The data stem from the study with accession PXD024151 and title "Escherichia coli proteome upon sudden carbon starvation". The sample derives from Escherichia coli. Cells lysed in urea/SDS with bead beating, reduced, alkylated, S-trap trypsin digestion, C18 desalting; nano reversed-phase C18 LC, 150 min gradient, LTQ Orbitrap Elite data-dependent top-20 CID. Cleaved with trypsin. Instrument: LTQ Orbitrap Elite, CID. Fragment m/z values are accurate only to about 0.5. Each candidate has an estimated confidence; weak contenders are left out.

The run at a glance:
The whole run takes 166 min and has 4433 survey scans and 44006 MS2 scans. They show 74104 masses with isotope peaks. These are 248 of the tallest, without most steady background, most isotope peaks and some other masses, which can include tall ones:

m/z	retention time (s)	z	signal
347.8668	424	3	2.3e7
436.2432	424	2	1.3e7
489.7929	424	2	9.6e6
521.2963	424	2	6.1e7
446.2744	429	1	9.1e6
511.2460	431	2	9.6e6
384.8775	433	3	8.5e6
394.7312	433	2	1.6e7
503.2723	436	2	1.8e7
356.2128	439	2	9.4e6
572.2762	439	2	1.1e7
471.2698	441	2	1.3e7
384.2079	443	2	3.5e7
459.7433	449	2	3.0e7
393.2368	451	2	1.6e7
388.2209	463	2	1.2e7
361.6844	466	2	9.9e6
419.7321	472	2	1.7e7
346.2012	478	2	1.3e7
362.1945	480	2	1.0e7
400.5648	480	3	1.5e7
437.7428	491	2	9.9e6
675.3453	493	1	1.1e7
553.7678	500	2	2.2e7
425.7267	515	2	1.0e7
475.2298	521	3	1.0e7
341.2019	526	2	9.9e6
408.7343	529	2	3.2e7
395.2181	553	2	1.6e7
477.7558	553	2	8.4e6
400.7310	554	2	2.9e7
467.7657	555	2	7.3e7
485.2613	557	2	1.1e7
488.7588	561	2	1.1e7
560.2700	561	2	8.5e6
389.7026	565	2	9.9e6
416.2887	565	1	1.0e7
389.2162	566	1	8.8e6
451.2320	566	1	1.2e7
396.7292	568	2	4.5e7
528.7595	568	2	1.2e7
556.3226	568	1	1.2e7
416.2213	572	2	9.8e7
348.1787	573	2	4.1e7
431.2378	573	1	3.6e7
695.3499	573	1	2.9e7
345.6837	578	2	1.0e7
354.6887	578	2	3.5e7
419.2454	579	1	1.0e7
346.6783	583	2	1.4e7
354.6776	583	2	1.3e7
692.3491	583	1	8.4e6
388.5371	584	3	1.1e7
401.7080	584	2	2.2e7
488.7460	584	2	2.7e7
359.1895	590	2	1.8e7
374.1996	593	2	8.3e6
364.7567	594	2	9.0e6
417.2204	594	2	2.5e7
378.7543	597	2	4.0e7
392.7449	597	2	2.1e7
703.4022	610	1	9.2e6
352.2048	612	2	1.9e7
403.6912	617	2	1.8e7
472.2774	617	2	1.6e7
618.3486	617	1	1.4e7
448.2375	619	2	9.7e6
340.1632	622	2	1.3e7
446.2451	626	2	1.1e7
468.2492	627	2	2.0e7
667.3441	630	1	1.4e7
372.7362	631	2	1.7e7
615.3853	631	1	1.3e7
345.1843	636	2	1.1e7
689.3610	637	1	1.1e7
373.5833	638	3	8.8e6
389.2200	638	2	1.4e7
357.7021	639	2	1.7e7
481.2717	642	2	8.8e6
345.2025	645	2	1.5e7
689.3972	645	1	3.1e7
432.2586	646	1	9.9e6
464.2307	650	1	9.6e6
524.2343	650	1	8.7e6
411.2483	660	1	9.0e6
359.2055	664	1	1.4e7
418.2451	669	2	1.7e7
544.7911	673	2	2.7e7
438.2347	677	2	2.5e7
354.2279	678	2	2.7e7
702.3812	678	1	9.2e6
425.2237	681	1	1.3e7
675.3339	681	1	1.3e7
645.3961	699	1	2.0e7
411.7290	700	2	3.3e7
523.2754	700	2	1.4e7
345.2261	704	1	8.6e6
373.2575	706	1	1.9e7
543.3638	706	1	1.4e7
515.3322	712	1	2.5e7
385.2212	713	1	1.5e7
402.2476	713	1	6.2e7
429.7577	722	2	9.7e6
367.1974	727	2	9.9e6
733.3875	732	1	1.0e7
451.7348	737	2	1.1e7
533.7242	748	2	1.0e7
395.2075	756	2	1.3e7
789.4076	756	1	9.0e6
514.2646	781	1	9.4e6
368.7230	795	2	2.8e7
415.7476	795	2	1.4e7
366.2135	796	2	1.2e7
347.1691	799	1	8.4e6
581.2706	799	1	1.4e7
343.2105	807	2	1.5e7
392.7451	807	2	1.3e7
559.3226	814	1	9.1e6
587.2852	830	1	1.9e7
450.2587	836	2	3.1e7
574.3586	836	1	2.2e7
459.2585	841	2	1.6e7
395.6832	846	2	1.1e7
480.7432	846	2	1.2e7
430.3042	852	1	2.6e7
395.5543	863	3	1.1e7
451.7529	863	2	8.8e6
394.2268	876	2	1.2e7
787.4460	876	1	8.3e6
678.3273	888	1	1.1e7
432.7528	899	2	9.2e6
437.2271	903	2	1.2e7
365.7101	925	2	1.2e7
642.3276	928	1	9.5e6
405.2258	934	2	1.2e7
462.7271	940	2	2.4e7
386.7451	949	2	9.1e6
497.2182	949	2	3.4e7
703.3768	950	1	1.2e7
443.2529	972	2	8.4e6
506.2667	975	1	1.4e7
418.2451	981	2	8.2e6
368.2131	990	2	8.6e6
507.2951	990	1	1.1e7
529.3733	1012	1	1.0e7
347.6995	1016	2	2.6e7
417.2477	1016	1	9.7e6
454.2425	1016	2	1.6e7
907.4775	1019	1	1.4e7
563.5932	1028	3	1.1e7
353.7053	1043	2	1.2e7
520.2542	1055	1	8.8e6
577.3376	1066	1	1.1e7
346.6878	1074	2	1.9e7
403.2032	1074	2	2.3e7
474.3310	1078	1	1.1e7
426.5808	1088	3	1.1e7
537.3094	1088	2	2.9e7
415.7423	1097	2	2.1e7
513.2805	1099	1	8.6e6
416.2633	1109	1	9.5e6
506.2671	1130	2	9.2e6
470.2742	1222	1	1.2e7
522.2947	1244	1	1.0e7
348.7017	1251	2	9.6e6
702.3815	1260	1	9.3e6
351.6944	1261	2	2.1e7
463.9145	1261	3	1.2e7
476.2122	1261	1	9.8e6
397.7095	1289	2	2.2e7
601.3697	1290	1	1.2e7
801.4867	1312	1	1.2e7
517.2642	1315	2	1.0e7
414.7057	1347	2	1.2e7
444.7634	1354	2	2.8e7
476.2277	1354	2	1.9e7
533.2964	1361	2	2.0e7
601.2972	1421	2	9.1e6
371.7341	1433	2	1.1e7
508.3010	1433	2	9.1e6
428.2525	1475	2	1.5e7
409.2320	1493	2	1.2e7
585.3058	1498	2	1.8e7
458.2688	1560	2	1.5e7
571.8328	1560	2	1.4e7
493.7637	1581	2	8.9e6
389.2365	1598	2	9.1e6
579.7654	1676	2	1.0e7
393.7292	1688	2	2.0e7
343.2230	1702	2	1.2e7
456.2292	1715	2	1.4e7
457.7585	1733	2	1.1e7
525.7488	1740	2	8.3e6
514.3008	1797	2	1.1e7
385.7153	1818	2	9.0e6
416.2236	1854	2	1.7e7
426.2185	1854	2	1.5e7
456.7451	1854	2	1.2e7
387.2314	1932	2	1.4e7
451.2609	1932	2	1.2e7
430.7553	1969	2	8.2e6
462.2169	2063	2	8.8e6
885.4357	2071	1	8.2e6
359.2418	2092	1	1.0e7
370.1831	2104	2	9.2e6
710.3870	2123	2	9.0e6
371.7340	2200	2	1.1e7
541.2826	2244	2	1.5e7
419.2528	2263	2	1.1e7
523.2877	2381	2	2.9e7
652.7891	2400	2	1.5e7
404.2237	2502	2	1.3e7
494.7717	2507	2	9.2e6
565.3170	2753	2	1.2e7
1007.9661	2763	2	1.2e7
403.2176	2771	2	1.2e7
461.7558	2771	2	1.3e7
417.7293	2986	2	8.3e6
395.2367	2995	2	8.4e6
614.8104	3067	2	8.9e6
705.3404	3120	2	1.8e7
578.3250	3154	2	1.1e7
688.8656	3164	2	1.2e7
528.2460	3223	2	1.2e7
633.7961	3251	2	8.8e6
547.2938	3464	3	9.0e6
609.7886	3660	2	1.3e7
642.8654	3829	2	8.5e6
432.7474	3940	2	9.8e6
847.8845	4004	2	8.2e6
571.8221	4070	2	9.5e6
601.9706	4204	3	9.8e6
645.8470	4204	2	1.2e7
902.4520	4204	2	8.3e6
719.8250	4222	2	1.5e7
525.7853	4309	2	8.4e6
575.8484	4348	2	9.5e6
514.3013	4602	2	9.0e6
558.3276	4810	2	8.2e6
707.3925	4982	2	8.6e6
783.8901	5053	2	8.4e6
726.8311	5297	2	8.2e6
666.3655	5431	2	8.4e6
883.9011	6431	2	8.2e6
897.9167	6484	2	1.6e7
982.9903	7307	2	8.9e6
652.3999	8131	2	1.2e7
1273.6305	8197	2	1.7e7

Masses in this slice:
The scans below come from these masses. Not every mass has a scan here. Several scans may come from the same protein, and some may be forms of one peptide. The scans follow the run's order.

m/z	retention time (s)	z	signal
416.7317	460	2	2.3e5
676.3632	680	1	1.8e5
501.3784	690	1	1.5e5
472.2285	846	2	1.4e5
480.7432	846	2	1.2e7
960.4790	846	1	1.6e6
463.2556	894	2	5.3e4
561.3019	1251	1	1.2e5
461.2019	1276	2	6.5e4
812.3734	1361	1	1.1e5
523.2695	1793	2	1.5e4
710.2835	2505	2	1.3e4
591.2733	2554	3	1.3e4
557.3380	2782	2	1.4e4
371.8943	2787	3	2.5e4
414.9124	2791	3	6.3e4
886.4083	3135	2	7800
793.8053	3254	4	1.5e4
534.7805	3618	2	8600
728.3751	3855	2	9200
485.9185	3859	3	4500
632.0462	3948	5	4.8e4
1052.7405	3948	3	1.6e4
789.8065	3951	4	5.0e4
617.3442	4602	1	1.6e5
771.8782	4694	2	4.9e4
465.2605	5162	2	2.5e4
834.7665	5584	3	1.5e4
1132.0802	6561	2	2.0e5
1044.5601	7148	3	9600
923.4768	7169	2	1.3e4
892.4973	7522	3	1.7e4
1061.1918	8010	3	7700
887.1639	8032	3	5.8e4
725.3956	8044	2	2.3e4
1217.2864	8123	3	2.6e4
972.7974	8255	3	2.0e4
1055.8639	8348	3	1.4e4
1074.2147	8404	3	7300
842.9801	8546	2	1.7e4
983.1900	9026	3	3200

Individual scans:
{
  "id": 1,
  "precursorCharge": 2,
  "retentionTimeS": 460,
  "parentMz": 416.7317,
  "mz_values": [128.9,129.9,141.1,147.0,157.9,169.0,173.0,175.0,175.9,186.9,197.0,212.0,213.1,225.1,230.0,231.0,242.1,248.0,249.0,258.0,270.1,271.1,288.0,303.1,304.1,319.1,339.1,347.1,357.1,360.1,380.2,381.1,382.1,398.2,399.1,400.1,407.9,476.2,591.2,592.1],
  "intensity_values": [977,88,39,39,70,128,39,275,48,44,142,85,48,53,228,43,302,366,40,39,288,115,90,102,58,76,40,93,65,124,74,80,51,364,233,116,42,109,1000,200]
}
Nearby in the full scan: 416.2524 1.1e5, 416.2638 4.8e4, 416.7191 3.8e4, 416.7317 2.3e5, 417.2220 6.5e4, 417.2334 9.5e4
Best match: LKDEATR
Confidence: high, 99%
Source protein: Flagellar protein FliL (fliL, P0ABY0)
Ions assigned: 175.0 -> y1, 347.1 -> y3, 476.2 -> y4, 591.2 -> y5, 360.1 -> y6²⁺, 242.1 -> b2, 357.1 -> b3, 157.9 -> y1-NH3, 258.0 -> y2-H2O, 225.1 -> b2-NH3, 339.1 -> b3-H2O, 592.1 -> y5 iso1

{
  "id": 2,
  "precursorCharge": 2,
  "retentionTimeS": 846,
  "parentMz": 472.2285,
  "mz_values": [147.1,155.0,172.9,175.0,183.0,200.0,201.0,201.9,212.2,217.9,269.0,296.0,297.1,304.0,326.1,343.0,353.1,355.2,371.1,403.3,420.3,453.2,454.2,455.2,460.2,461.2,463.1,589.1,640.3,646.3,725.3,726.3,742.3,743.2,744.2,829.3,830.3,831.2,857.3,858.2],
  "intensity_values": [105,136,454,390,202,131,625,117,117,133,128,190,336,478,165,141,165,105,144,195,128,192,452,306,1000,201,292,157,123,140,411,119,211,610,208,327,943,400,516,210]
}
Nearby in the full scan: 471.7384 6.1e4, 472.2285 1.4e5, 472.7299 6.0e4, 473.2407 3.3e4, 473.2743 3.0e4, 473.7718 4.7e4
Best match: ISN[Ammonia-loss]GEGVER
Confidence: fairly high, 90%
Source protein: Large ribosomal subunit protein bL19 (rplS, P0A7K8)
Ions assigned: 175.0 -> y1, 304.0 -> y2, 403.3 -> y3, 460.2 -> y4, 589.1 -> y5, 646.3 -> y6, 743.2 -> y7, 830.3 -> y8, 201.0 -> b2, 355.2 -> b4, 640.3 -> b7, 183.0 -> b2-H2O, 172.9 -> a2, 463.1 -> precursor-H2O²⁺, 461.2 -> y4 iso1, 744.2 -> y7 iso1, 831.2 -> y8 iso1

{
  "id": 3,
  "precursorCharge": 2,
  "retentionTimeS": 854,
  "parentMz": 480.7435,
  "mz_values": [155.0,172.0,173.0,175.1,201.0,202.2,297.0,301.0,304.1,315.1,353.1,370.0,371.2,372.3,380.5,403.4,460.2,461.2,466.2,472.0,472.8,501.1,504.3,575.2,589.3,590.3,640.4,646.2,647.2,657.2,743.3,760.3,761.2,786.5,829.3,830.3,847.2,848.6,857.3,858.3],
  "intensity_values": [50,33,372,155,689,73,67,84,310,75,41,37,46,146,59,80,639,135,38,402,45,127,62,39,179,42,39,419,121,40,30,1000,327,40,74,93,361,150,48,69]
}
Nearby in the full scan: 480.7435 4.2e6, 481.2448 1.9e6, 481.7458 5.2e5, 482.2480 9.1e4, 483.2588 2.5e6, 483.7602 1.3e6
Relative to scan 2, the neutral mass is about 17.03 Da heavier. Shared peaks include that scan's b2, y1, y2, y4, y5 and y6. Moved by the same mass: scan 2's b7 to 657.2, y7 to 760.3, y8 to 847.2.
Best match: ISNGEGVER
Confidence: high, 99%
Source protein: Large ribosomal subunit protein bL19 (rplS, P0A7K8)
Ions assigned: 175.1 -> y1, 304.1 -> y2, 460.2 -> y4, 589.3 -> y5, 646.2 -> y6, 760.3 -> y7, 380.5 -> y7²⁺, 847.2 -> y8, 201.0 -> b2, 315.1 -> b3, 501.1 -> b5, 657.2 -> b7, 743.3 -> y7-NH3, 829.3 -> y8-H2O, 830.3 -> y8-NH3, 297.0 -> b3-H2O, 173.0 -> a2, 472.0 -> precursor-H2O²⁺, 461.2 -> y4 iso1, 590.3 -> y5 iso1, 647.2 -> y6 iso1, 761.2 -> y7 iso1

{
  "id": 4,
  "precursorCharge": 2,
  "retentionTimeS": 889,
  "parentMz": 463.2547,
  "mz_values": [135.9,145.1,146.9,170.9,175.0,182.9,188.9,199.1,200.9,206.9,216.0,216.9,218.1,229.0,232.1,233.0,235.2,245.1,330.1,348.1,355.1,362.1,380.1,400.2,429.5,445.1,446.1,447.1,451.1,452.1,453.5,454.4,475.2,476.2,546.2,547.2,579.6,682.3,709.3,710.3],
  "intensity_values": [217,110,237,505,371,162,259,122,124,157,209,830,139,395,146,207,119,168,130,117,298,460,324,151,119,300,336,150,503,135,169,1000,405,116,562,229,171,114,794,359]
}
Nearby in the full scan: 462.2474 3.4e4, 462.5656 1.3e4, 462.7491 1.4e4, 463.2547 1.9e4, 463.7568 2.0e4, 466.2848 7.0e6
Best match: TDYAISKK
Confidence: high, 99%
Source protein: Flagellar protein FliL (fliL, P0ABY0)
Ions assigned: 146.9 -> y1, 362.1 -> y3, 475.2 -> y4, 546.2 -> y5, 709.3 -> y6, 355.1 -> y6²⁺, 216.9 -> b2, 380.1 -> b3, 451.1 -> b4, 188.9 -> a2, 454.4 -> precursor-H2O²⁺, 135.9 -> immonium Y, 452.1 -> b4 iso1, 476.2 -> y4 iso1, 547.2 -> y5 iso1, 710.3 -> y6 iso1

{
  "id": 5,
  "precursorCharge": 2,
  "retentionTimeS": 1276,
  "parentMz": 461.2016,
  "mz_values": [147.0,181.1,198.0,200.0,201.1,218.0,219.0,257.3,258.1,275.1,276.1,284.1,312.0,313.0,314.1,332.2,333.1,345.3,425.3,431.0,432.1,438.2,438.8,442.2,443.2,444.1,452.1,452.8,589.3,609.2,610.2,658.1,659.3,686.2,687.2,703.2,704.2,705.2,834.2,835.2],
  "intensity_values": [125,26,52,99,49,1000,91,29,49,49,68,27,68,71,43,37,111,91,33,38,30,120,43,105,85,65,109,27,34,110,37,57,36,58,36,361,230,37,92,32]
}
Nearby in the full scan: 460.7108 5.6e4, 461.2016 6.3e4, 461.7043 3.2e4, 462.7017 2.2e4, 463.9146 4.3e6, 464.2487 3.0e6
Best match: N[Ammonia-loss]TNFEDAK
Confidence: low, 45%
Other candidates: NTN[Ammonia-loss]FEDAK (very low, 10%)
These differ only in where the modification sits.
Source protein: Phosphoenolpyruvate-protein phosphotransferase (ptsI, P08839), if the peptide is right
Ions assigned (top candidate): 147.0 -> y1, 218.0 -> y2, 333.1 -> y3, 609.2 -> y5, 313.0 -> b3, 200.0 -> y2-H2O, 181.1 -> b2-H2O, 442.2 -> b4-H2O, 686.2 -> b6-H2O, 452.1 -> precursor-H2O²⁺, 610.2 -> y5 iso1

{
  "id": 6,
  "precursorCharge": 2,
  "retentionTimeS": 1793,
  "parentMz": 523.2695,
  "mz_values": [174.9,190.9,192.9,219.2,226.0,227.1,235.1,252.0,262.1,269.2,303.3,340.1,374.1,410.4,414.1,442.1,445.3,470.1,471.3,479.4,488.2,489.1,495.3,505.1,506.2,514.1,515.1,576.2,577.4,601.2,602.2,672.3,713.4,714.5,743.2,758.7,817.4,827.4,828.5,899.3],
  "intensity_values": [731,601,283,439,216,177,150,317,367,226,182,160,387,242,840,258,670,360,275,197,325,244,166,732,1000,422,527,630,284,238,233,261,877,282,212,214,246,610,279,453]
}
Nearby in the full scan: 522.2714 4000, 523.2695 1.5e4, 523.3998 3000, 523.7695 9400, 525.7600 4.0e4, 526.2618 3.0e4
Best match: AFNHMAAGVK
Confidence: high, 99%
Source protein: Sensor histidine kinase EnvZ (envZ, P0AEJ4)
Ions assigned: 303.3 -> y3, 374.1 -> y4, 445.3 -> y5, 576.2 -> y6, 713.4 -> y7, 827.4 -> y8, 414.1 -> y8²⁺, 488.2 -> y9²⁺, 219.2 -> b2, 470.1 -> b4, 601.2 -> b5, 672.3 -> b6, 743.2 -> b7, 899.3 -> b9, 190.9 -> a2, 442.1 -> a4, 514.1 -> precursor-H2O²⁺, 515.1 -> precursor-NH3²⁺, 577.4 -> y6 iso1, 714.5 -> y7 iso1, 828.5 -> y8 iso1

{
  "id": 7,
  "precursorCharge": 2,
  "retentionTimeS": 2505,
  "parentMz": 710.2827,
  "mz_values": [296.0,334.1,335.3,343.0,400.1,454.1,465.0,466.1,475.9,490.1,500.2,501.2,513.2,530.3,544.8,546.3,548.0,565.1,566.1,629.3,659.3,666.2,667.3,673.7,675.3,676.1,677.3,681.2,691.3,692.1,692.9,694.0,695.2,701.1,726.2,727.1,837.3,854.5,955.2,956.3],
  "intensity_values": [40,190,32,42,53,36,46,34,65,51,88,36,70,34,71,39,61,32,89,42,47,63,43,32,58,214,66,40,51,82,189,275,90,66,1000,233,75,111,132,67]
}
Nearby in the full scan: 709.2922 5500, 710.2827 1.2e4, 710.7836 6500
Best match: SMDMTQPEGEHSA
Confidence: high, 99%
Source protein: Cytochrome bo(3) ubiquinol oxidase subunit 2 (cyoA, P0ABJ1)
Ions assigned: 500.2 -> y5, 629.3 -> y6, 726.2 -> y7, 854.5 -> y8, 955.2 -> y9, 334.1 -> b3, 465.0 -> b4, 566.1 -> b5, 694.0 -> b6, 296.0 -> y3-H2O, 837.3 -> y8-NH3, 548.0 -> b5-H2O, 676.1 -> b6-H2O, 701.1 -> precursor-H2O²⁺, 501.2 -> y5 iso1, 677.3 -> b6-H2O iso1, 695.2 -> b6 iso1, 727.1 -> y7 iso1, 956.3 -> y9 iso1

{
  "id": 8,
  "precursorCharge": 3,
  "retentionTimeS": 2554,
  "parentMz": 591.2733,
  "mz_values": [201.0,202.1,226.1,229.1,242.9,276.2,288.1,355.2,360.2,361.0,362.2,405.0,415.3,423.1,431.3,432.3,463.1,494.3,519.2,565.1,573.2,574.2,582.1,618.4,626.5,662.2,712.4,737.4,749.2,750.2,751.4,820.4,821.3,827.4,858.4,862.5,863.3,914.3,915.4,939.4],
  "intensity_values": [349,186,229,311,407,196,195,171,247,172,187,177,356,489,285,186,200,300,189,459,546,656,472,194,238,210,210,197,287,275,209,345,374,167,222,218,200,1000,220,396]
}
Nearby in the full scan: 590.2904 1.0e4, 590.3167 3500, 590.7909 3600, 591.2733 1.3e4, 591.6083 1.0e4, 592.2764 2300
Best match: AKQSPNTMSDM[Oxidation]AAFEK
Confidence: high, 99%
Source protein: Cytochrome bo(3) ubiquinol oxidase subunit 2 (cyoA, P0ABJ1)
Ions assigned: 276.2 -> y2, 423.1 -> y3, 494.3 -> y4, 712.4 -> y6, 827.4 -> y7, 914.3 -> y8, 574.2 -> y10²⁺, 415.3 -> b4, 626.5 -> b6, 858.4 -> b8, 749.2 -> b14²⁺, 565.1 -> y5 or y10-H2O²⁺, 915.4 -> y8 iso1

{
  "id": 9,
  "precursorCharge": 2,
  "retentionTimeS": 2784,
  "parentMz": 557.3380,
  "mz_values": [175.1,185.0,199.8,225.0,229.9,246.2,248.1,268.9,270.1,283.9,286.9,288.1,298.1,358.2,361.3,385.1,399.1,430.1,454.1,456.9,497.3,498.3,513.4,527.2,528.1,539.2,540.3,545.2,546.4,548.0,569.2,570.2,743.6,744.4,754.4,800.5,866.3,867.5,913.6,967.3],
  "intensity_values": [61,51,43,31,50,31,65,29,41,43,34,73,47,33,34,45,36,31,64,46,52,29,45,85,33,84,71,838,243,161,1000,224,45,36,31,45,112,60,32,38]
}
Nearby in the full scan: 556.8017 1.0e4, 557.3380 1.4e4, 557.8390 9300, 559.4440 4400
Best match: AILRDPSITK
Confidence: high, 99%
Source protein: Ribonuclease D (rnd, P09155)
Ions assigned: 248.1 -> y2, 361.3 -> y3, 545.2 -> y5, 185.0 -> b2, 298.1 -> b3, 454.1 -> b4, 569.2 -> b5, 866.3 -> b8, 430.1 -> y4-H2O, 527.2 -> y5-H2O, 270.1 -> a3, 548.0 -> precursor-H2O²⁺, 546.4 -> y5 iso1, 570.2 -> b5 iso1

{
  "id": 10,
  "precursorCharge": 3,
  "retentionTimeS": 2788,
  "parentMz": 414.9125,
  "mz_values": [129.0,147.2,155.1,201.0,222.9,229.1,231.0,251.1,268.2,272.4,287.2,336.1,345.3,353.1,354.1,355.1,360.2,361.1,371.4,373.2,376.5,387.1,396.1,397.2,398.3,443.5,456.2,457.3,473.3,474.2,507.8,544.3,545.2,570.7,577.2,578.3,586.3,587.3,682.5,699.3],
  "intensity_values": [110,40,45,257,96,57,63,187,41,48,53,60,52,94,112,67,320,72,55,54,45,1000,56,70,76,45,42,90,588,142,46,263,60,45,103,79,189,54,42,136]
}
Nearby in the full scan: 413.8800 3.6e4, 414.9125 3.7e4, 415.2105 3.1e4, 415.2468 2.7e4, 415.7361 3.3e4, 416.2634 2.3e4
Best match: DLKDNIALGRK
Confidence: high, 99%
Source protein: Chain length determinant protein (wzzB, P76372)
Ions assigned: 147.2 -> y1, 360.2 -> y3, 473.3 -> y4, 544.3 -> y5, 507.8 -> y9²⁺, 229.1 -> b2, 586.3 -> b5, 699.3 -> b6, 129.0 -> y1-H2O, 456.2 -> y4-NH3, 361.1 -> y3 iso1, 474.2 -> y4 iso1, 545.2 -> y5 iso1, 587.3 -> b5 iso1

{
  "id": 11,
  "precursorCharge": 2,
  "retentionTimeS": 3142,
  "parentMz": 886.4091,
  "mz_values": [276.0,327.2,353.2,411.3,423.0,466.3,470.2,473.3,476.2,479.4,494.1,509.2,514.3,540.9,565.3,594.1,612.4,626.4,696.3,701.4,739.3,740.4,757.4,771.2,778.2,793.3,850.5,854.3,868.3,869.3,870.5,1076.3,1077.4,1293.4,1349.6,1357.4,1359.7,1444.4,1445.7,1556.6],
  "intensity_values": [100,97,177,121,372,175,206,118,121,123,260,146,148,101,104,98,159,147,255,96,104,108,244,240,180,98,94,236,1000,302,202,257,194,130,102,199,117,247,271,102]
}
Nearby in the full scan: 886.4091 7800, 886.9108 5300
Same neutral mass as scan 8, in a different charge state, but 10 min later. A modification may sit on another residue here, which would move the fragments between the two sites. Recurring here: scan 8's b6, y2 and y3.
Best match: AKQSPNTM[Oxidation]SDMAAFEK
Confidence: high, 99%
Source protein: Cytochrome bo(3) ubiquinol oxidase subunit 2 (cyoA, P0ABJ1)
Ions assigned: 276.0 -> y2, 423.0 -> y3, 696.3 -> y6, 1357.4 -> y12, 1444.4 -> y13, 626.4 -> b6, 1076.3 -> b10, 1349.6 -> b13, 476.2 -> y4-H2O, 494.1 -> y4 or b5-H2O, 1077.4 -> b10 iso1

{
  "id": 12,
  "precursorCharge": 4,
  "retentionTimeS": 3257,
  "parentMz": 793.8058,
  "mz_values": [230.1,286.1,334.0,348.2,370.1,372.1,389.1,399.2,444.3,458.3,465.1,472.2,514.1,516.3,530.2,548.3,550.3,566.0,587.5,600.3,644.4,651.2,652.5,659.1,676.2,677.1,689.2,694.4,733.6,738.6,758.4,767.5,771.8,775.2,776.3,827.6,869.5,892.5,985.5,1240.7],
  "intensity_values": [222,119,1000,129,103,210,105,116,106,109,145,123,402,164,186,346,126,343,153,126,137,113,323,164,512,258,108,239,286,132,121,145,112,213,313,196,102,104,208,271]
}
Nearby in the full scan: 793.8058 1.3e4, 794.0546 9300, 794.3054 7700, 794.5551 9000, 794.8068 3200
Relative to scan 7, this peptide measures about 1752.64 Da heavier. The peaks in common include that scan's b3, b4, b5 and b6.
Best match: SMDMTQPEGEHSAHEGMEGM[Oxidation]DMSHAESAH
Confidence: low, 55%
Other candidates: SMDMTQPEGEHSAHEGM[Oxidation]EGMDMSHAESAH (very low, 25%); SMDMTQPEGEHSAHEGMEGMDM[Oxidation]SHAESAH (very low, 5%)
These differ only in where the modification sits.
Source protein: Cytochrome bo(3) ubiquinol oxidase subunit 2 (cyoA, P0ABJ1)
Ions assigned (top candidate): 514.1 -> y5, 651.2 -> y6, 659.1 -> y12²⁺, 985.5 -> y27³⁺, 334.0 -> b3, 465.1 -> b4, 566.0 -> b5, 694.4 -> b6, 676.2 -> b6-H2O, 869.5 -> y8 or y24³⁺, 677.1 -> b6-H2O iso1

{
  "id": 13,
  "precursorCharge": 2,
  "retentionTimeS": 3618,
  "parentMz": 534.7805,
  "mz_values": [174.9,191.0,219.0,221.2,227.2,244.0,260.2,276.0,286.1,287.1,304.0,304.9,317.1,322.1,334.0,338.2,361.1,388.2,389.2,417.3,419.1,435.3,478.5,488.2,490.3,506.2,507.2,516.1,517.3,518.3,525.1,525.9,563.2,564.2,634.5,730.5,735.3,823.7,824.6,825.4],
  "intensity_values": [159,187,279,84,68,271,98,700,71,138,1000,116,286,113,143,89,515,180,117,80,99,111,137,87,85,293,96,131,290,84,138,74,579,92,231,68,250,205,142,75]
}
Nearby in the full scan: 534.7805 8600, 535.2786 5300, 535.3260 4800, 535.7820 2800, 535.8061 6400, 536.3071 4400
Best match: not identified

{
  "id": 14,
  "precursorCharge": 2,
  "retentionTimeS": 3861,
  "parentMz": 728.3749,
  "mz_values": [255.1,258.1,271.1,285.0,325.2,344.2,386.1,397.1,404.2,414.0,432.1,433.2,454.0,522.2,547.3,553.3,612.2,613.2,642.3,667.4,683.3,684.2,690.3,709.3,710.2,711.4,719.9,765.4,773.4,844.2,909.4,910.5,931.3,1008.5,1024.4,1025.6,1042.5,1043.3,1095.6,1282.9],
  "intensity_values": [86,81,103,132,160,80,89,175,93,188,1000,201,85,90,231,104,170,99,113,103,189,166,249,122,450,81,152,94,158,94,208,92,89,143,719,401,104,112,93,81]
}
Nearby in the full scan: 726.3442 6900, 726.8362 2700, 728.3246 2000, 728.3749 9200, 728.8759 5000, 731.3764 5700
Best match: RQEVVAPEDAWR
Confidence: high, 99%
Source protein: Ribonuclease D (rnd, P09155)
Ions assigned: 432.1 -> y3, 547.3 -> y4, 844.2 -> y7, 1042.5 -> y9, 522.2 -> y9²⁺, 285.0 -> b2, 612.2 -> b5, 683.3 -> b6, 909.4 -> b8, 1024.4 -> b9, 344.2 -> y2-NH3, 397.1 -> b3-NH3, 386.1 -> a3, 433.2 -> y3 iso1, 910.5 -> b8 iso1, 1025.6 -> b9 iso1

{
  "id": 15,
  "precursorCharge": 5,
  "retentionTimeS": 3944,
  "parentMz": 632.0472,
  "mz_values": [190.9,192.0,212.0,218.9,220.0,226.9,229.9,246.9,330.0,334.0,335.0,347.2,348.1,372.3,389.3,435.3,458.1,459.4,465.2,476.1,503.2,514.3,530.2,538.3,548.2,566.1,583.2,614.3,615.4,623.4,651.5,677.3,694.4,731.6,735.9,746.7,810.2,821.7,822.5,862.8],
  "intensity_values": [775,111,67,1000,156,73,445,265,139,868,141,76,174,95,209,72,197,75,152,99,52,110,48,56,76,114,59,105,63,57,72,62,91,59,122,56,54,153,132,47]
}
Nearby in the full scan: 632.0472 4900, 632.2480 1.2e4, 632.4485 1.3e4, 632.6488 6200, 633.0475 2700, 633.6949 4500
Against scan 7, this peptide measures about 1736.65 Da heavier. Shared peaks include that scan's b3, b4, b5 and b6.
Best match: SMDMTQPEGEHSAHEGMEGMDMSHAESAH
Confidence: high, 99%
Source protein: Cytochrome bo(3) ubiquinol oxidase subunit 2 (cyoA, P0ABJ1)
Ions assigned: 226.9 -> y2, 514.3 -> y5, 435.3 -> y8²⁺, 821.7 -> y23³⁺, 218.9 -> b2, 334.0 -> b3, 465.2 -> b4, 566.1 -> b5, 694.4 -> b6, 862.8 -> b16²⁺, 548.2 -> b5-H2O, 677.3 -> b6-NH3, 190.9 -> a2

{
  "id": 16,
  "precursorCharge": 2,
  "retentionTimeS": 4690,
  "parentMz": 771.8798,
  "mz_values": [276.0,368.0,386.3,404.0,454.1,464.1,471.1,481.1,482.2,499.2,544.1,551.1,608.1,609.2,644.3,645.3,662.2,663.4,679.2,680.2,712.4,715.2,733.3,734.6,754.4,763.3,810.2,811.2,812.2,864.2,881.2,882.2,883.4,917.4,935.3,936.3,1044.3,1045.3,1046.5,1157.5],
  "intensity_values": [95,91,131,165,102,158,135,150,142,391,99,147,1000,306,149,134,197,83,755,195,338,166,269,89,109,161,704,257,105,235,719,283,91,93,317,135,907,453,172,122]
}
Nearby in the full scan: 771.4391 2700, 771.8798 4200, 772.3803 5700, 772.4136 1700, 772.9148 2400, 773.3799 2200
Best match: LGSQIYAMAGM[Oxidation]QTR
Confidence: high, 99%
Source protein: Cytochrome bo(3) ubiquinol oxidase subunit 2 (cyoA, P0ABJ1)
Ions assigned: 276.0 -> y2, 404.0 -> y3, 551.1 -> y4, 608.1 -> y5, 679.2 -> y6, 810.2 -> y7, 881.2 -> y8, 1044.3 -> y9, 1157.5 -> y10, 499.2 -> b5, 662.2 -> b6, 733.3 -> b7, 935.3 -> b9, 368.0 -> b4-H2O, 481.1 -> b5-H2O, 644.3 -> b6-H2O, 471.1 -> a5, 715.2 -> b7-H2O or y13²⁺, 864.2 -> b8 or y8-NH3, 609.2 -> y5 iso1, 663.4 -> b6 iso1, 680.2 -> y6 iso1, 811.2 -> y7 iso1, 882.2 -> y8 iso1, 936.3 -> b9 iso1, 1045.3 -> y9 iso1

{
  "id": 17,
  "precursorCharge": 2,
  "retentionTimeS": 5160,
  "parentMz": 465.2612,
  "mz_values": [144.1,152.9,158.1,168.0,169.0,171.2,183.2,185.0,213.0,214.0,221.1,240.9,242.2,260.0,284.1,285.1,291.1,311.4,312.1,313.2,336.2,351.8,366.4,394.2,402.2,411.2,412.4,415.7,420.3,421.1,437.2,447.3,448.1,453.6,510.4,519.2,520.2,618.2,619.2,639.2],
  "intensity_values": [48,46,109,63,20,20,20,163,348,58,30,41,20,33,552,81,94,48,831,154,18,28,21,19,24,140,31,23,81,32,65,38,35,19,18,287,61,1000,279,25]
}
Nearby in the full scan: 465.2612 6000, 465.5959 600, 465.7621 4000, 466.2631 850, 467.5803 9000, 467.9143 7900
Best match: [Delta:H(2)C(2)]-VWVVEGSK
Confidence: low, 40%
Source protein: Large ribosomal subunit protein bL19 (rplS, P0A7K8), if the peptide is right
Ions assigned: 291.1 -> y3, 420.3 -> y4, 519.2 -> y5, 618.2 -> y6, 312.1 -> b2, 411.2 -> b3, 639.2 -> b5, 402.2 -> y4-H2O, 284.1 -> a2, 412.4 -> b3 iso1, 520.2 -> y5 iso1, 619.2 -> y6 iso1

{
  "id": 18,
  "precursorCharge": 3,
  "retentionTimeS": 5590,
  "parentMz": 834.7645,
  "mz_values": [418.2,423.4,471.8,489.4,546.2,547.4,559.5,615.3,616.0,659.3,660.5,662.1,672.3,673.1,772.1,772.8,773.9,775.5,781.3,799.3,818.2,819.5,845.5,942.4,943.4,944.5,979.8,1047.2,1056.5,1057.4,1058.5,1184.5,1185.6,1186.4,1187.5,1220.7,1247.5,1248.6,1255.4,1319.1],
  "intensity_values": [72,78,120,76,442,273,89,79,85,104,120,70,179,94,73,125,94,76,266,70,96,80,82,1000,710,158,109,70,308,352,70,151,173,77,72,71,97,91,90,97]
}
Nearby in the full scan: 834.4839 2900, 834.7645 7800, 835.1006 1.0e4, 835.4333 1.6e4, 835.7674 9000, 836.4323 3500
Best match: KMVEAGQMTATVAQNPADIGATGLK
Confidence: high, 99%
Source protein: D-allose-binding periplasmic protein (alsB, P39265)
Ions assigned: 418.2 -> y4, 489.4 -> y5, 546.2 -> y6, 659.3 -> y7, 845.5 -> y9, 423.4 -> y9²⁺, 942.4 -> y10, 471.8 -> y10²⁺, 1056.5 -> y11, 1184.5 -> y12, 1255.4 -> y13, 1047.2 -> b10, 1247.5 -> b12, 781.3 -> b15²⁺, 615.3 -> b12-H2O²⁺, 616.0 -> b6 or b12-NH3²⁺, 943.4 -> y10 iso1, 1248.6 -> b12 iso1

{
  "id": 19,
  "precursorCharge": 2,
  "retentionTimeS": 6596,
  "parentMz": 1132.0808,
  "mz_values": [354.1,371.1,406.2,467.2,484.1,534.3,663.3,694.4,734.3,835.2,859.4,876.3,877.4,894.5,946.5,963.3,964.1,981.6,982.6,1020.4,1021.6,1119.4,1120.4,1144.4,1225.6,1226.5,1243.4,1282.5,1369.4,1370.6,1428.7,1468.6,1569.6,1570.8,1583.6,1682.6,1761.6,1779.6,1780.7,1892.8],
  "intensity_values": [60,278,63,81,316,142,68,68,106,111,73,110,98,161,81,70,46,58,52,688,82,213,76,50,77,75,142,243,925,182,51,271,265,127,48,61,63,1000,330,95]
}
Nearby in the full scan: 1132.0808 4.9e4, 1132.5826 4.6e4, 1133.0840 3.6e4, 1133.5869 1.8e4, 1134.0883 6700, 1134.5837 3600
Best match: NQQLPLTVSYVGQTAEGAQMK
Confidence: high, 99%
Source protein: Chain length determinant protein (wzzB, P76372)
Ions assigned: 406.2 -> y3, 534.3 -> y5, 663.3 -> y6, 734.3 -> y7, 835.2 -> y8, 1020.4 -> y10, 1119.4 -> y11, 1282.5 -> y12, 1369.4 -> y13, 1468.6 -> y14, 1569.6 -> y15, 1682.6 -> y16, 1779.6 -> y17, 1892.8 -> y18, 371.1 -> b3, 484.1 -> b4, 694.4 -> b6, 894.5 -> b8, 981.6 -> b9, 1144.4 -> b10, 1243.4 -> b11, 1428.7 -> b13, 354.1 -> b3-NH3, 467.2 -> b4-NH3, 876.3 -> b8-H2O, 1225.6 -> b11-H2O, 1583.6 -> b15-NH3, 1021.6 -> y10 iso1, 1120.4 -> y11 iso1, 1570.8 -> y15 iso1, 1780.7 -> y17 iso1

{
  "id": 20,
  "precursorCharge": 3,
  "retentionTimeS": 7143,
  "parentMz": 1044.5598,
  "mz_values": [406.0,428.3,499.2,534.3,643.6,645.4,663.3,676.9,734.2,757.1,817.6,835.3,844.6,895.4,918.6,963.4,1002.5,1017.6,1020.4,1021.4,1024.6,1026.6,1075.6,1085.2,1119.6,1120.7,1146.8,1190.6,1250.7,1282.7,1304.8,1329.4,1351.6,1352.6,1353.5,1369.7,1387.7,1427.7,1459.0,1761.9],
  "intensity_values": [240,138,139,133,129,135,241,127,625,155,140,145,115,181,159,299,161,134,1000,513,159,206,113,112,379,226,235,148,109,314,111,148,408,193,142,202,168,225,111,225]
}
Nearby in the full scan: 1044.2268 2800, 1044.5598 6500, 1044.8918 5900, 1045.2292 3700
Best match: LTIEPSVKNQQLPLTVSYVGQTAEGAQMK selected as M+1
Confidence: low, 60%
Other candidates: LTIEPSVKN[Deamidated]QQLPLTVSYVGQTAEGAQMK (very low, 10%); LTIEPSVKNQ[Deamidated]QLPLTVSYVGQTAEGAQMK (very low, 10%); LTIEPSVKNQQ[Deamidated]LPLTVSYVGQTAEGAQMK (very low, 10%)
The 1 Da shift has two readings: isotope or deamidation.
Source protein: Chain length determinant protein (wzzB, P76372)
Ions assigned (top candidate): 534.3 -> y5, 663.3 -> y6, 734.2 -> y7, 835.3 -> y8, 963.4 -> y9, 1020.4 -> y10, 1119.6 -> y11, 1282.7 -> y12, 1369.7 -> y13, 1459.0 -> y27²⁺, 1351.6 -> b12, 1761.9 -> b16, 1427.7 -> b27²⁺, 1190.6 -> b22-NH3²⁺ or b22-H2O²⁺, 1021.4 -> y10 iso1, 1120.7 -> y11 iso1, 1352.6 -> b12 iso1

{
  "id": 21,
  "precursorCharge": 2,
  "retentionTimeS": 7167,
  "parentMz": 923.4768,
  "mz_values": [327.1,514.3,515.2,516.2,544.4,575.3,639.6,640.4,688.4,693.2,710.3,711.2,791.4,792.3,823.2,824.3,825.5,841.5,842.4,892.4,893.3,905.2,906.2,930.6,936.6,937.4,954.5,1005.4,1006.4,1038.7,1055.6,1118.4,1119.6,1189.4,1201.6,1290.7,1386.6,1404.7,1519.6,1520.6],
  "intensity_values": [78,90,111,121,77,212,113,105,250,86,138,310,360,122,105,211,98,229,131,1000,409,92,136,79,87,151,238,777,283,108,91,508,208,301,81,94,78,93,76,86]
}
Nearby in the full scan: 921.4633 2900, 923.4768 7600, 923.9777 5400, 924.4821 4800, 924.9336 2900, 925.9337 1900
Best match: GAVVDNTALLTCLNEGQK
Confidence: high, 99%
Source protein: Erythronate-4-phosphate dehydrogenase (pdxB, P05459)
Ions assigned: 575.3 -> y5, 688.4 -> y6, 791.4 -> y7, 892.4 -> y8, 1005.4 -> y9, 1118.4 -> y10, 1189.4 -> y11, 1290.7 -> y12, 1404.7 -> y13, 1519.6 -> y14, 327.1 -> b4, 841.5 -> b9, 954.5 -> b10, 1055.6 -> b11, 1386.6 -> y13-H2O, 710.3 -> b8-H2O, 711.2 -> b8-NH3, 823.2 -> b9-H2O, 824.3 -> b9-NH3, 936.6 -> b10-H2O, 937.4 -> b10-NH3, 1038.7 -> b11-NH3, 792.3 -> y7 iso1, 825.5 -> b9-NH3 iso1, 842.4 -> b9 iso1, 893.3 -> y8 iso1, 1006.4 -> y9 iso1, 1520.6 -> y14 iso1

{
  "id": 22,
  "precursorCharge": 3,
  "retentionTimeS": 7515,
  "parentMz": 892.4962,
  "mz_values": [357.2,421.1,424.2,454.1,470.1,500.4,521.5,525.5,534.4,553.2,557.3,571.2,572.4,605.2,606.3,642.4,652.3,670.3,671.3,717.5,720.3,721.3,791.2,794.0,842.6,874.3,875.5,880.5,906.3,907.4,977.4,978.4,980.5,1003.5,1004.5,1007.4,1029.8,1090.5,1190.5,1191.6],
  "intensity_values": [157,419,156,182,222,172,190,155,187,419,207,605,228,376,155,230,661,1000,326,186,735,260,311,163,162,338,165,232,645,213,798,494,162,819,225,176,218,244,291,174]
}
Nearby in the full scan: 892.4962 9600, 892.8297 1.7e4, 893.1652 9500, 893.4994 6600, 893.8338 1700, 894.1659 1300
Best match: LGEVTAVPGRPIPVAQLADADALM[Oxidation]VR
Confidence: high, 99%
Source protein: Erythronate-4-phosphate dehydrogenase (pdxB, P05459)
Ions assigned: 421.1 -> y3, 534.4 -> y4, 605.2 -> y5, 720.3 -> y6, 791.2 -> y7, 906.3 -> y8, 977.4 -> y9, 1090.5 -> y10, 1003.5 -> y19²⁺, 571.2 -> b6, 670.3 -> b7, 980.5 -> b10, 1190.5 -> b12, 553.2 -> b6-H2O, 652.3 -> b7-H2O, 572.4 -> b6 iso1, 606.3 -> y5 iso1, 671.3 -> b7 iso1, 721.3 -> y6 iso1, 907.4 -> y8 iso1, 1191.6 -> b12 iso1

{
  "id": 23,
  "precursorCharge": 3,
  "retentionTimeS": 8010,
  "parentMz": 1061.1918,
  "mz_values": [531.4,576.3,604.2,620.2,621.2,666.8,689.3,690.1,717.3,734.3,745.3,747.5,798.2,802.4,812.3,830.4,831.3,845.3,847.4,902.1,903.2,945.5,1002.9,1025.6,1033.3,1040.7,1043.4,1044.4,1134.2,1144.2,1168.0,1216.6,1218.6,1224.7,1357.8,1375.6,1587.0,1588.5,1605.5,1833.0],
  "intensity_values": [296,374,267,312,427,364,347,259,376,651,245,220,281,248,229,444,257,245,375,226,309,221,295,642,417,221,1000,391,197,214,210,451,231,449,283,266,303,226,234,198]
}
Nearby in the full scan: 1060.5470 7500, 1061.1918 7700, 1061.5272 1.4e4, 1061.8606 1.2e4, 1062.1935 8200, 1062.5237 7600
Best match: NDDYLILDAVNNQVYVNPTNEVIDKM[Oxidation]R
Confidence: fairly high, 90%
Source protein: Phosphoenolpyruvate-protein phosphotransferase (ptsI, P08839)
Ions assigned: 1218.6 -> y10, 666.8 -> y11²⁺, 798.2 -> y13²⁺, 1025.6 -> y17²⁺, 1168.0 -> y20²⁺, 1224.7 -> y21²⁺, 621.2 -> b5, 734.3 -> b6, 1033.3 -> b9, 745.3 -> b13²⁺, 604.2 -> b5-NH3, 830.4 -> b7-NH3, 945.5 -> b8-NH3, 1357.8 -> b24-H2O²⁺, 717.3 -> y18³⁺ or b6-NH3, 847.4 -> b7 or y14²⁺, 831.3 -> b7-NH3 iso1

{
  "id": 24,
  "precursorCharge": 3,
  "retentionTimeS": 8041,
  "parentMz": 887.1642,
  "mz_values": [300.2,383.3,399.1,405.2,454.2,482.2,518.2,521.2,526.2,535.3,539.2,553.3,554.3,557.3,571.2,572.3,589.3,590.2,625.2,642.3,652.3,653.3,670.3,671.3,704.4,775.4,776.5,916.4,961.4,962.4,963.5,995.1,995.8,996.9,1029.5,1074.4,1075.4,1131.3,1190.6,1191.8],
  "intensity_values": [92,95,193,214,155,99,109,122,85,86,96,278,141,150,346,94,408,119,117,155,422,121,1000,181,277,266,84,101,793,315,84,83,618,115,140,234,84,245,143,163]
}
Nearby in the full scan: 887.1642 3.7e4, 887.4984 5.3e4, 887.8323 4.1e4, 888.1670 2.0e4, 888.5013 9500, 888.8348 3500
Against scan 22, the neutral mass is about 16.00 Da lighter. Shared peaks include scan 22's b6, b7 and b12. Shifted by that mass: that scan's y3 to 405.2, y4 to 518.2, y5 to 589.3, y6 to 704.4, y7 to 775.4.
Best match: LGEVTAVPGRPIPVAQLADADALMVR
Confidence: high, 99%
Source protein: Erythronate-4-phosphate dehydrogenase (pdxB, P05459)
Ions assigned: 405.2 -> y3, 518.2 -> y4, 589.3 -> y5, 704.4 -> y6, 775.4 -> y7, 961.4 -> y9, 1074.4 -> y10, 995.8 -> y19²⁺, 1131.3 -> y22²⁺, 300.2 -> b3, 399.1 -> b4, 571.2 -> b6, 670.3 -> b7, 539.2 -> b11²⁺, 1190.6 -> b12, 553.3 -> b6-H2O, 652.3 -> b7-H2O, 642.3 -> a7, 572.3 -> b6 iso1, 590.2 -> y5 iso1, 653.3 -> b7-H2O iso1, 671.3 -> b7 iso1, 776.5 -> y7 iso1, 962.4 -> y9 iso1, 1075.4 -> y10 iso1

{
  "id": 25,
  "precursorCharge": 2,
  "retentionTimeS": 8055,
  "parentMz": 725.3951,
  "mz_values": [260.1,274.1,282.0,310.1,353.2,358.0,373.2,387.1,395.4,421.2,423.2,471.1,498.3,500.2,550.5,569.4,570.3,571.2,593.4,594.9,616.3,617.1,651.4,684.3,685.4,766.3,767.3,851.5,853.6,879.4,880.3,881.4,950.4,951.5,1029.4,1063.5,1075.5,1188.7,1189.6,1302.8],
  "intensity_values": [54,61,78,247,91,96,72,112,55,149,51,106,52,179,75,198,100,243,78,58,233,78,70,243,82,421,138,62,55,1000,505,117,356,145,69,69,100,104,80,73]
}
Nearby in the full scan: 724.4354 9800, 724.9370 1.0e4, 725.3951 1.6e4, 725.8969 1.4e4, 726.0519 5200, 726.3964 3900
Best match: AFPAIALDTEFVR
Confidence: high, 99%
Source protein: Ribonuclease D (rnd, P09155)
Ions assigned: 274.1 -> y2, 421.2 -> y3, 651.4 -> y5, 766.3 -> y6, 879.4 -> y7, 950.4 -> y8, 1063.5 -> y9, 616.3 -> y11²⁺, 387.1 -> b4, 500.2 -> b5, 571.2 -> b6, 684.3 -> b7, 1029.4 -> b10, 685.4 -> b7 iso1, 767.3 -> y6 iso1, 880.3 -> y7 iso1, 951.5 -> y8 iso1

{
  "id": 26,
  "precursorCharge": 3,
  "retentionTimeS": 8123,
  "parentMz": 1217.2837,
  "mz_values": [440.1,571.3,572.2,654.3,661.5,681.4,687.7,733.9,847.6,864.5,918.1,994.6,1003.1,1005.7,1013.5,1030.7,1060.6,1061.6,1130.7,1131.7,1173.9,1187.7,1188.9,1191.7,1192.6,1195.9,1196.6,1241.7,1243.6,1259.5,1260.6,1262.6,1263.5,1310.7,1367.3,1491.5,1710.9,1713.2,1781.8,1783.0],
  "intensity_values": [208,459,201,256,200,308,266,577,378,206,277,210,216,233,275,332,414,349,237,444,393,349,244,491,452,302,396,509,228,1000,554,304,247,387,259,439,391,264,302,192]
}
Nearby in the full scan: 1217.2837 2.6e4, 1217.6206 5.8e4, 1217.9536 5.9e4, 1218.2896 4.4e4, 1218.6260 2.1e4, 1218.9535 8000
Best match: EKWTSTAIITQPDVGQIAGYNNAMNVIYGQAAPK
Confidence: fairly high, 90%
Source protein: Chain length determinant protein (wzzB, P76372)
Ions assigned: 571.3 -> y6, 847.6 -> y8, 1060.6 -> y10, 1191.7 -> y11, 1262.6 -> y12, 1710.9 -> y16, 1781.8 -> y17, 1195.9 -> y23²⁺, 1310.7 -> y25²⁺, 1367.3 -> y26²⁺, 1030.7 -> b9, 1131.7 -> b10, 1013.5 -> b9-NH3, 1241.7 -> b11-H2O, 572.2 -> y6 iso1, 1061.6 -> y10 iso1, 1192.6 -> y11 iso1, 1263.5 -> y12 iso1

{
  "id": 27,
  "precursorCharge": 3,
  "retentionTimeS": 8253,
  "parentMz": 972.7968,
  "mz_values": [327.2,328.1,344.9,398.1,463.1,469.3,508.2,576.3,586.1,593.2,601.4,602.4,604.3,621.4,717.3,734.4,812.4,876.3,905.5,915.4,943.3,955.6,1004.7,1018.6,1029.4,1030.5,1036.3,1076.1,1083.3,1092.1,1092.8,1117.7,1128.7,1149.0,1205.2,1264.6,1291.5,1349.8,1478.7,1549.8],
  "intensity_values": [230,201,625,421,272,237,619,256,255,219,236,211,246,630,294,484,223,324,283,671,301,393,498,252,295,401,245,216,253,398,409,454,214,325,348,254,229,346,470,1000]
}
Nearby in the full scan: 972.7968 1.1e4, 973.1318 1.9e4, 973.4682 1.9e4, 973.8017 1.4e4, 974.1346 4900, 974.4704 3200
Best match: NDDYLILDAVNNQVYVNPTNEVIDK + a calcium ion in place of two protons (+37.947 Da) (site open)
Confidence: low, 40%
Source protein: Phosphoenolpyruvate-protein phosphotransferase (ptsI, P08839), if the peptide is right
Ions assigned: 717.3 -> y6, 915.4 -> y8, 1029.4 -> y9, 1128.7 -> y10, 1291.5 -> y11, 1092.1 -> y19²⁺, 1149.0 -> y20²⁺, 1205.2 -> y21²⁺, 344.9 -> b3, 508.2 -> b4, 621.4 -> b5, 734.4 -> b6, 327.2 -> b3-H2O, 604.3 -> b5-NH3, 593.2 -> a5, 586.1 -> b10²⁺ or y5-NH3, 1083.3 -> y19-H2O²⁺ or y19-NH3²⁺

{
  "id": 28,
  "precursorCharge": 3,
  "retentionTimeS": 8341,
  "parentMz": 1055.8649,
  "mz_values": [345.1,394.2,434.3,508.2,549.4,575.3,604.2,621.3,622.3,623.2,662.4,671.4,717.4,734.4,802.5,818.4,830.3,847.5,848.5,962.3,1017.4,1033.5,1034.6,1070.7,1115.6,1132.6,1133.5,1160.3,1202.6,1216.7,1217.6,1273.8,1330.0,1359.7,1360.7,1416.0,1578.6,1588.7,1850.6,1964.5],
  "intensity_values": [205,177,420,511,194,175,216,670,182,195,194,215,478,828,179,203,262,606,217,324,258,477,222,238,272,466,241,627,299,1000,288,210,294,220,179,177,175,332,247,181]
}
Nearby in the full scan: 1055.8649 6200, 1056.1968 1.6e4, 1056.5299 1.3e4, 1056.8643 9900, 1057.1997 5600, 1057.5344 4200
Against scan 23, the neutral mass is about 15.98 Da lighter. Recurring here: scan 23's b5, b6 and b9. Shifted by that mass, divided by the ion's charge: scan 23's y10 to 1202.6, y17²⁺ to 1017.4, y20²⁺ to 1160.3, y21²⁺ to 1216.7.
Best match: NDDYLILDAVNNQVYVNPTNEVIDKMR
Confidence: high, 99%
Source protein: Phosphoenolpyruvate-protein phosphotransferase (ptsI, P08839)
Ions assigned: 434.3 -> y3, 549.4 -> y4, 662.4 -> y5, 1202.6 -> y10, 1017.4 -> y17²⁺, 1160.3 -> y20²⁺, 1216.7 -> y21²⁺, 1330.0 -> y23²⁺, 345.1 -> b3, 508.2 -> b4, 621.3 -> b5, 734.4 -> b6, 847.5 -> b7, 962.3 -> b8, 1033.5 -> b9, 1132.6 -> b10, 604.2 -> b5-NH3, 717.4 -> b6-NH3, 1115.6 -> b10-NH3, 830.3 -> b7-NH3 or y14-H2O²⁺, 622.3 -> b5 iso1, 848.5 -> b7 iso1, 1034.6 -> b9 iso1, 1133.5 -> b10 iso1

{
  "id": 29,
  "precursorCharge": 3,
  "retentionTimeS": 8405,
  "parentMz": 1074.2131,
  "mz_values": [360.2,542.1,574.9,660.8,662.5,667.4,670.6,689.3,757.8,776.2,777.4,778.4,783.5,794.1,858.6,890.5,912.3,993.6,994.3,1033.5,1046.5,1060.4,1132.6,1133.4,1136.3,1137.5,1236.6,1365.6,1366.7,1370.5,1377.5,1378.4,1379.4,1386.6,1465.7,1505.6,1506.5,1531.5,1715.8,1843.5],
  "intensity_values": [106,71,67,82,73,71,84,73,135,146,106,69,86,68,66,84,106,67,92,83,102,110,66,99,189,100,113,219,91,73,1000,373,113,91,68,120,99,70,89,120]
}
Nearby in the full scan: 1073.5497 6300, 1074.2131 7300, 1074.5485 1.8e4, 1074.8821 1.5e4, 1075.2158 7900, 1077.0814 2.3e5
Best match: NTNFEDAKVLAEQALAQPTTDELM[Oxidation]TLVNK
Confidence: low, 60%
Source protein: Phosphoenolpyruvate-protein phosphotransferase (ptsI, P08839), if the peptide is right
Ions assigned: 360.2 -> y3, 1377.5 -> y12, 689.3 -> y12²⁺, 1505.6 -> y13, 1132.6 -> b10, 1531.5 -> b14, 1715.8 -> b16, 858.6 -> b16²⁺, 1060.4 -> y9-H2O, 1365.6 -> b25-H2O²⁺, 757.8 -> b14-NH3²⁺ or b14-H2O²⁺, 1378.4 -> y12 iso1, 1506.5 -> y13 iso1

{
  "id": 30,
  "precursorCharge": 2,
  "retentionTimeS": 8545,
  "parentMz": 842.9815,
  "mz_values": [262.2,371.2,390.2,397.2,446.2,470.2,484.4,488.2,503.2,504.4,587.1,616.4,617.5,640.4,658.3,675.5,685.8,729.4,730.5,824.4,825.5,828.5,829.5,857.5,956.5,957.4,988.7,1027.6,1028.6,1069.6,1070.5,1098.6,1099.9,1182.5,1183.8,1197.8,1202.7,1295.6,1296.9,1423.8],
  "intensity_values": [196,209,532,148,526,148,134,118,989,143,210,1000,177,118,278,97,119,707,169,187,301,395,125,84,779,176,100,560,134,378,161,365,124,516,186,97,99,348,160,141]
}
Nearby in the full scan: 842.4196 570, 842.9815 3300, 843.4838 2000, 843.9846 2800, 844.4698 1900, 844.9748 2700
Best match: AMLGDVAAQVLLLQSR
Confidence: high, 99%
Source protein: Biopolymer transport protein ExbB (exbB, P0ABU8)
Ions assigned: 262.2 -> y2, 390.2 -> y3, 503.2 -> y4, 616.4 -> y5, 729.4 -> y6, 828.5 -> y7, 1027.6 -> y9, 1098.6 -> y10, 1197.8 -> y11, 488.2 -> b5, 587.1 -> b6, 658.3 -> b7, 857.5 -> b9, 1069.6 -> b11, 1182.5 -> b12, 1295.6 -> b13, 1423.8 -> b14, 470.2 -> b5-H2O, 640.4 -> b7-H2O, 956.5 -> y8 or b10, 617.5 -> y5 iso1, 730.5 -> y6 iso1, 829.5 -> y7 iso1, 1028.6 -> y9 iso1, 1070.5 -> b11 iso1

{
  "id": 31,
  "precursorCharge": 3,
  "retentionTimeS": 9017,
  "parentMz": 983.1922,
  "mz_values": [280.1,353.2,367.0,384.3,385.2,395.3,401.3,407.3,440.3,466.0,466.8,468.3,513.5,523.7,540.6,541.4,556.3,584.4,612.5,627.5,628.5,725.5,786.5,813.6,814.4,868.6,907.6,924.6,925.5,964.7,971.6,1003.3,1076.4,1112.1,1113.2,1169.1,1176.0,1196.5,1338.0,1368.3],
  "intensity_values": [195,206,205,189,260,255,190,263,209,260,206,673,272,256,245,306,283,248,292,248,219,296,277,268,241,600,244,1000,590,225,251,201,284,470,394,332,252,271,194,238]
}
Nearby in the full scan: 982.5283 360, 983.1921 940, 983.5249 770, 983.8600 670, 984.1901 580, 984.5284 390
Best match: VLAEQALAQPTTDELM[Oxidation]TLVNKFIEEK
Confidence: fairly high, 90%
Source protein: Phosphoenolpyruvate-protein phosphotransferase (ptsI, P08839)
Ions assigned: 907.6 -> y7, 1112.1 -> y19²⁺, 1169.1 -> y20²⁺, 1368.3 -> y24²⁺, 541.4 -> b5, 612.5 -> b6, 725.5 -> b7, 924.6 -> b9, 971.6 -> b18²⁺, 395.3 -> b4-H2O, 584.4 -> a6, 925.5 -> b9 iso1

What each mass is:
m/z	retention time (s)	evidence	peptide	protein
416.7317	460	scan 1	LKDEATR	fliL
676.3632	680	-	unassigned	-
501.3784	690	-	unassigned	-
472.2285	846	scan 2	ISN[Ammonia-loss]GEGVER	rplS
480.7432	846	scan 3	ISNGEGVER	rplS
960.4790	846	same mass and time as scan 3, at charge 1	ISNGEGVER	rplS
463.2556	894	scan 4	TDYAISKK	fliL
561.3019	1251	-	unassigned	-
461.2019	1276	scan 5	N[Ammonia-loss]TNFEDAK (only a guess)	ptsI, if the peptide is right
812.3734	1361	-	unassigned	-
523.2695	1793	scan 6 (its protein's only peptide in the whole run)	AFNHMAAGVK	envZ (rests on one peptide)
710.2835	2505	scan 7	SMDMTQPEGEHSA	cyoA
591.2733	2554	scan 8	AKQSPNTMSDM[Oxidation]AAFEK	cyoA
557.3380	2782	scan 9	AILRDPSITK	rnd
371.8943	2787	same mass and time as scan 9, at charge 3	AILRDPSITK	rnd
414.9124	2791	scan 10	DLKDNIALGRK	wzzB
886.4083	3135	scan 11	AKQSPNTM[Oxidation]SDMAAFEK	cyoA
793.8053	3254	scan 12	SMDMTQPEGEHSAHEGMEGM[Oxidation]DMSHAESAH (site uncertain)	cyoA
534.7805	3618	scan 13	unassigned	-
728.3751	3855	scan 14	RQEVVAPEDAWR	rnd
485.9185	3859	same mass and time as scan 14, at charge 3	RQEVVAPEDAWR	rnd
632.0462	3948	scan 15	SMDMTQPEGEHSAHEGMEGMDMSHAESAH	cyoA
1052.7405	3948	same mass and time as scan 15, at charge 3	SMDMTQPEGEHSAHEGMEGMDMSHAESAH	cyoA
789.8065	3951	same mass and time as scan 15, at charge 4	SMDMTQPEGEHSAHEGMEGMDMSHAESAH	cyoA
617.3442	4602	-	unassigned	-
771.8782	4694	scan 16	LGSQIYAMAGM[Oxidation]QTR	cyoA
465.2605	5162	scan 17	[Delta:H(2)C(2)]-VWVVEGSK (only a guess)	rplS, if the peptide is right
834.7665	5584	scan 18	KMVEAGQMTATVAQNPADIGATGLK	alsB
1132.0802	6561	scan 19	NQQLPLTVSYVGQTAEGAQMK	wzzB
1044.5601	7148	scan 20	LTIEPSVKNQQLPLTVSYVGQTAEGAQMK selected as M+1 (uncertain)	wzzB
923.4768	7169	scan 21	GAVVDNTALLTCLNEGQK	pdxB
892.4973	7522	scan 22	LGEVTAVPGRPIPVAQLADADALM[Oxidation]VR	pdxB
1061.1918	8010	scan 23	NDDYLILDAVNNQVYVNPTNEVIDKM[Oxidation]R	ptsI
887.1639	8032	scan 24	LGEVTAVPGRPIPVAQLADADALMVR	pdxB
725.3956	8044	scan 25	AFPAIALDTEFVR	rnd
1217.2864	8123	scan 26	EKWTSTAIITQPDVGQIAGYNNAMNVIYGQAAPK	wzzB
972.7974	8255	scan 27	NDDYLILDAVNNQVYVNPTNEVIDK and a calcium ion in place of two protons (+37.947 Da), position not fixed by the fragments (only a guess)	ptsI, if the peptide is right
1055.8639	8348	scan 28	NDDYLILDAVNNQVYVNPTNEVIDKMR	ptsI
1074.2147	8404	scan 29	NTNFEDAKVLAEQALAQPTTDELM[Oxidation]TLVNK (uncertain)	ptsI, if the peptide is right
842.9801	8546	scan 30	AMLGDVAAQVLLLQSR	exbB
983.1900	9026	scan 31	VLAEQALAQPTTDELM[Oxidation]TLVNKFIEEK	ptsI

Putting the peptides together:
- Scans 1 and 4: 2 peptides of Flagellar protein FliL (fliL, P0ABY0). These scans cover residues 2-9 and 81-87 of its 154 residues.
- Scans 7, 8, 11, 12, 15 and 16: 4 peptides of Cytochrome bo(3) ubiquinol oxidase subunit 2 (cyoA, P0ABJ1). These scans cover residues 179-192, 238-253 and 287-315 of its 315 residues.
- Scans 9, 14 and 25: 3 peptides of Ribonuclease D (rnd, P09155). These scans cover residues 21-33, 68-77 and 190-201 of its 375 residues.
- Scans 10, 19, 20 and 26: 4 peptides of Chain length determinant protein (wzzB, P76372). These scans cover residues 54-87, 119-147 and 166-176 of its 326 residues.
- Scans 21, 22 and 24: 2 peptides of Erythronate-4-phosphate dehydrogenase (pdxB, P05459). These scans cover residues 19-44 and 209-226 of its 378 residues.
- Scans 23, 28 and 31: 2 peptides of Phosphoenolpyruvate-protein phosphotransferase (ptsI, P08839). These scans cover residues 214-240 and 547-572 of its 575 residues. Scans 5, 27 and 29 may belong here too.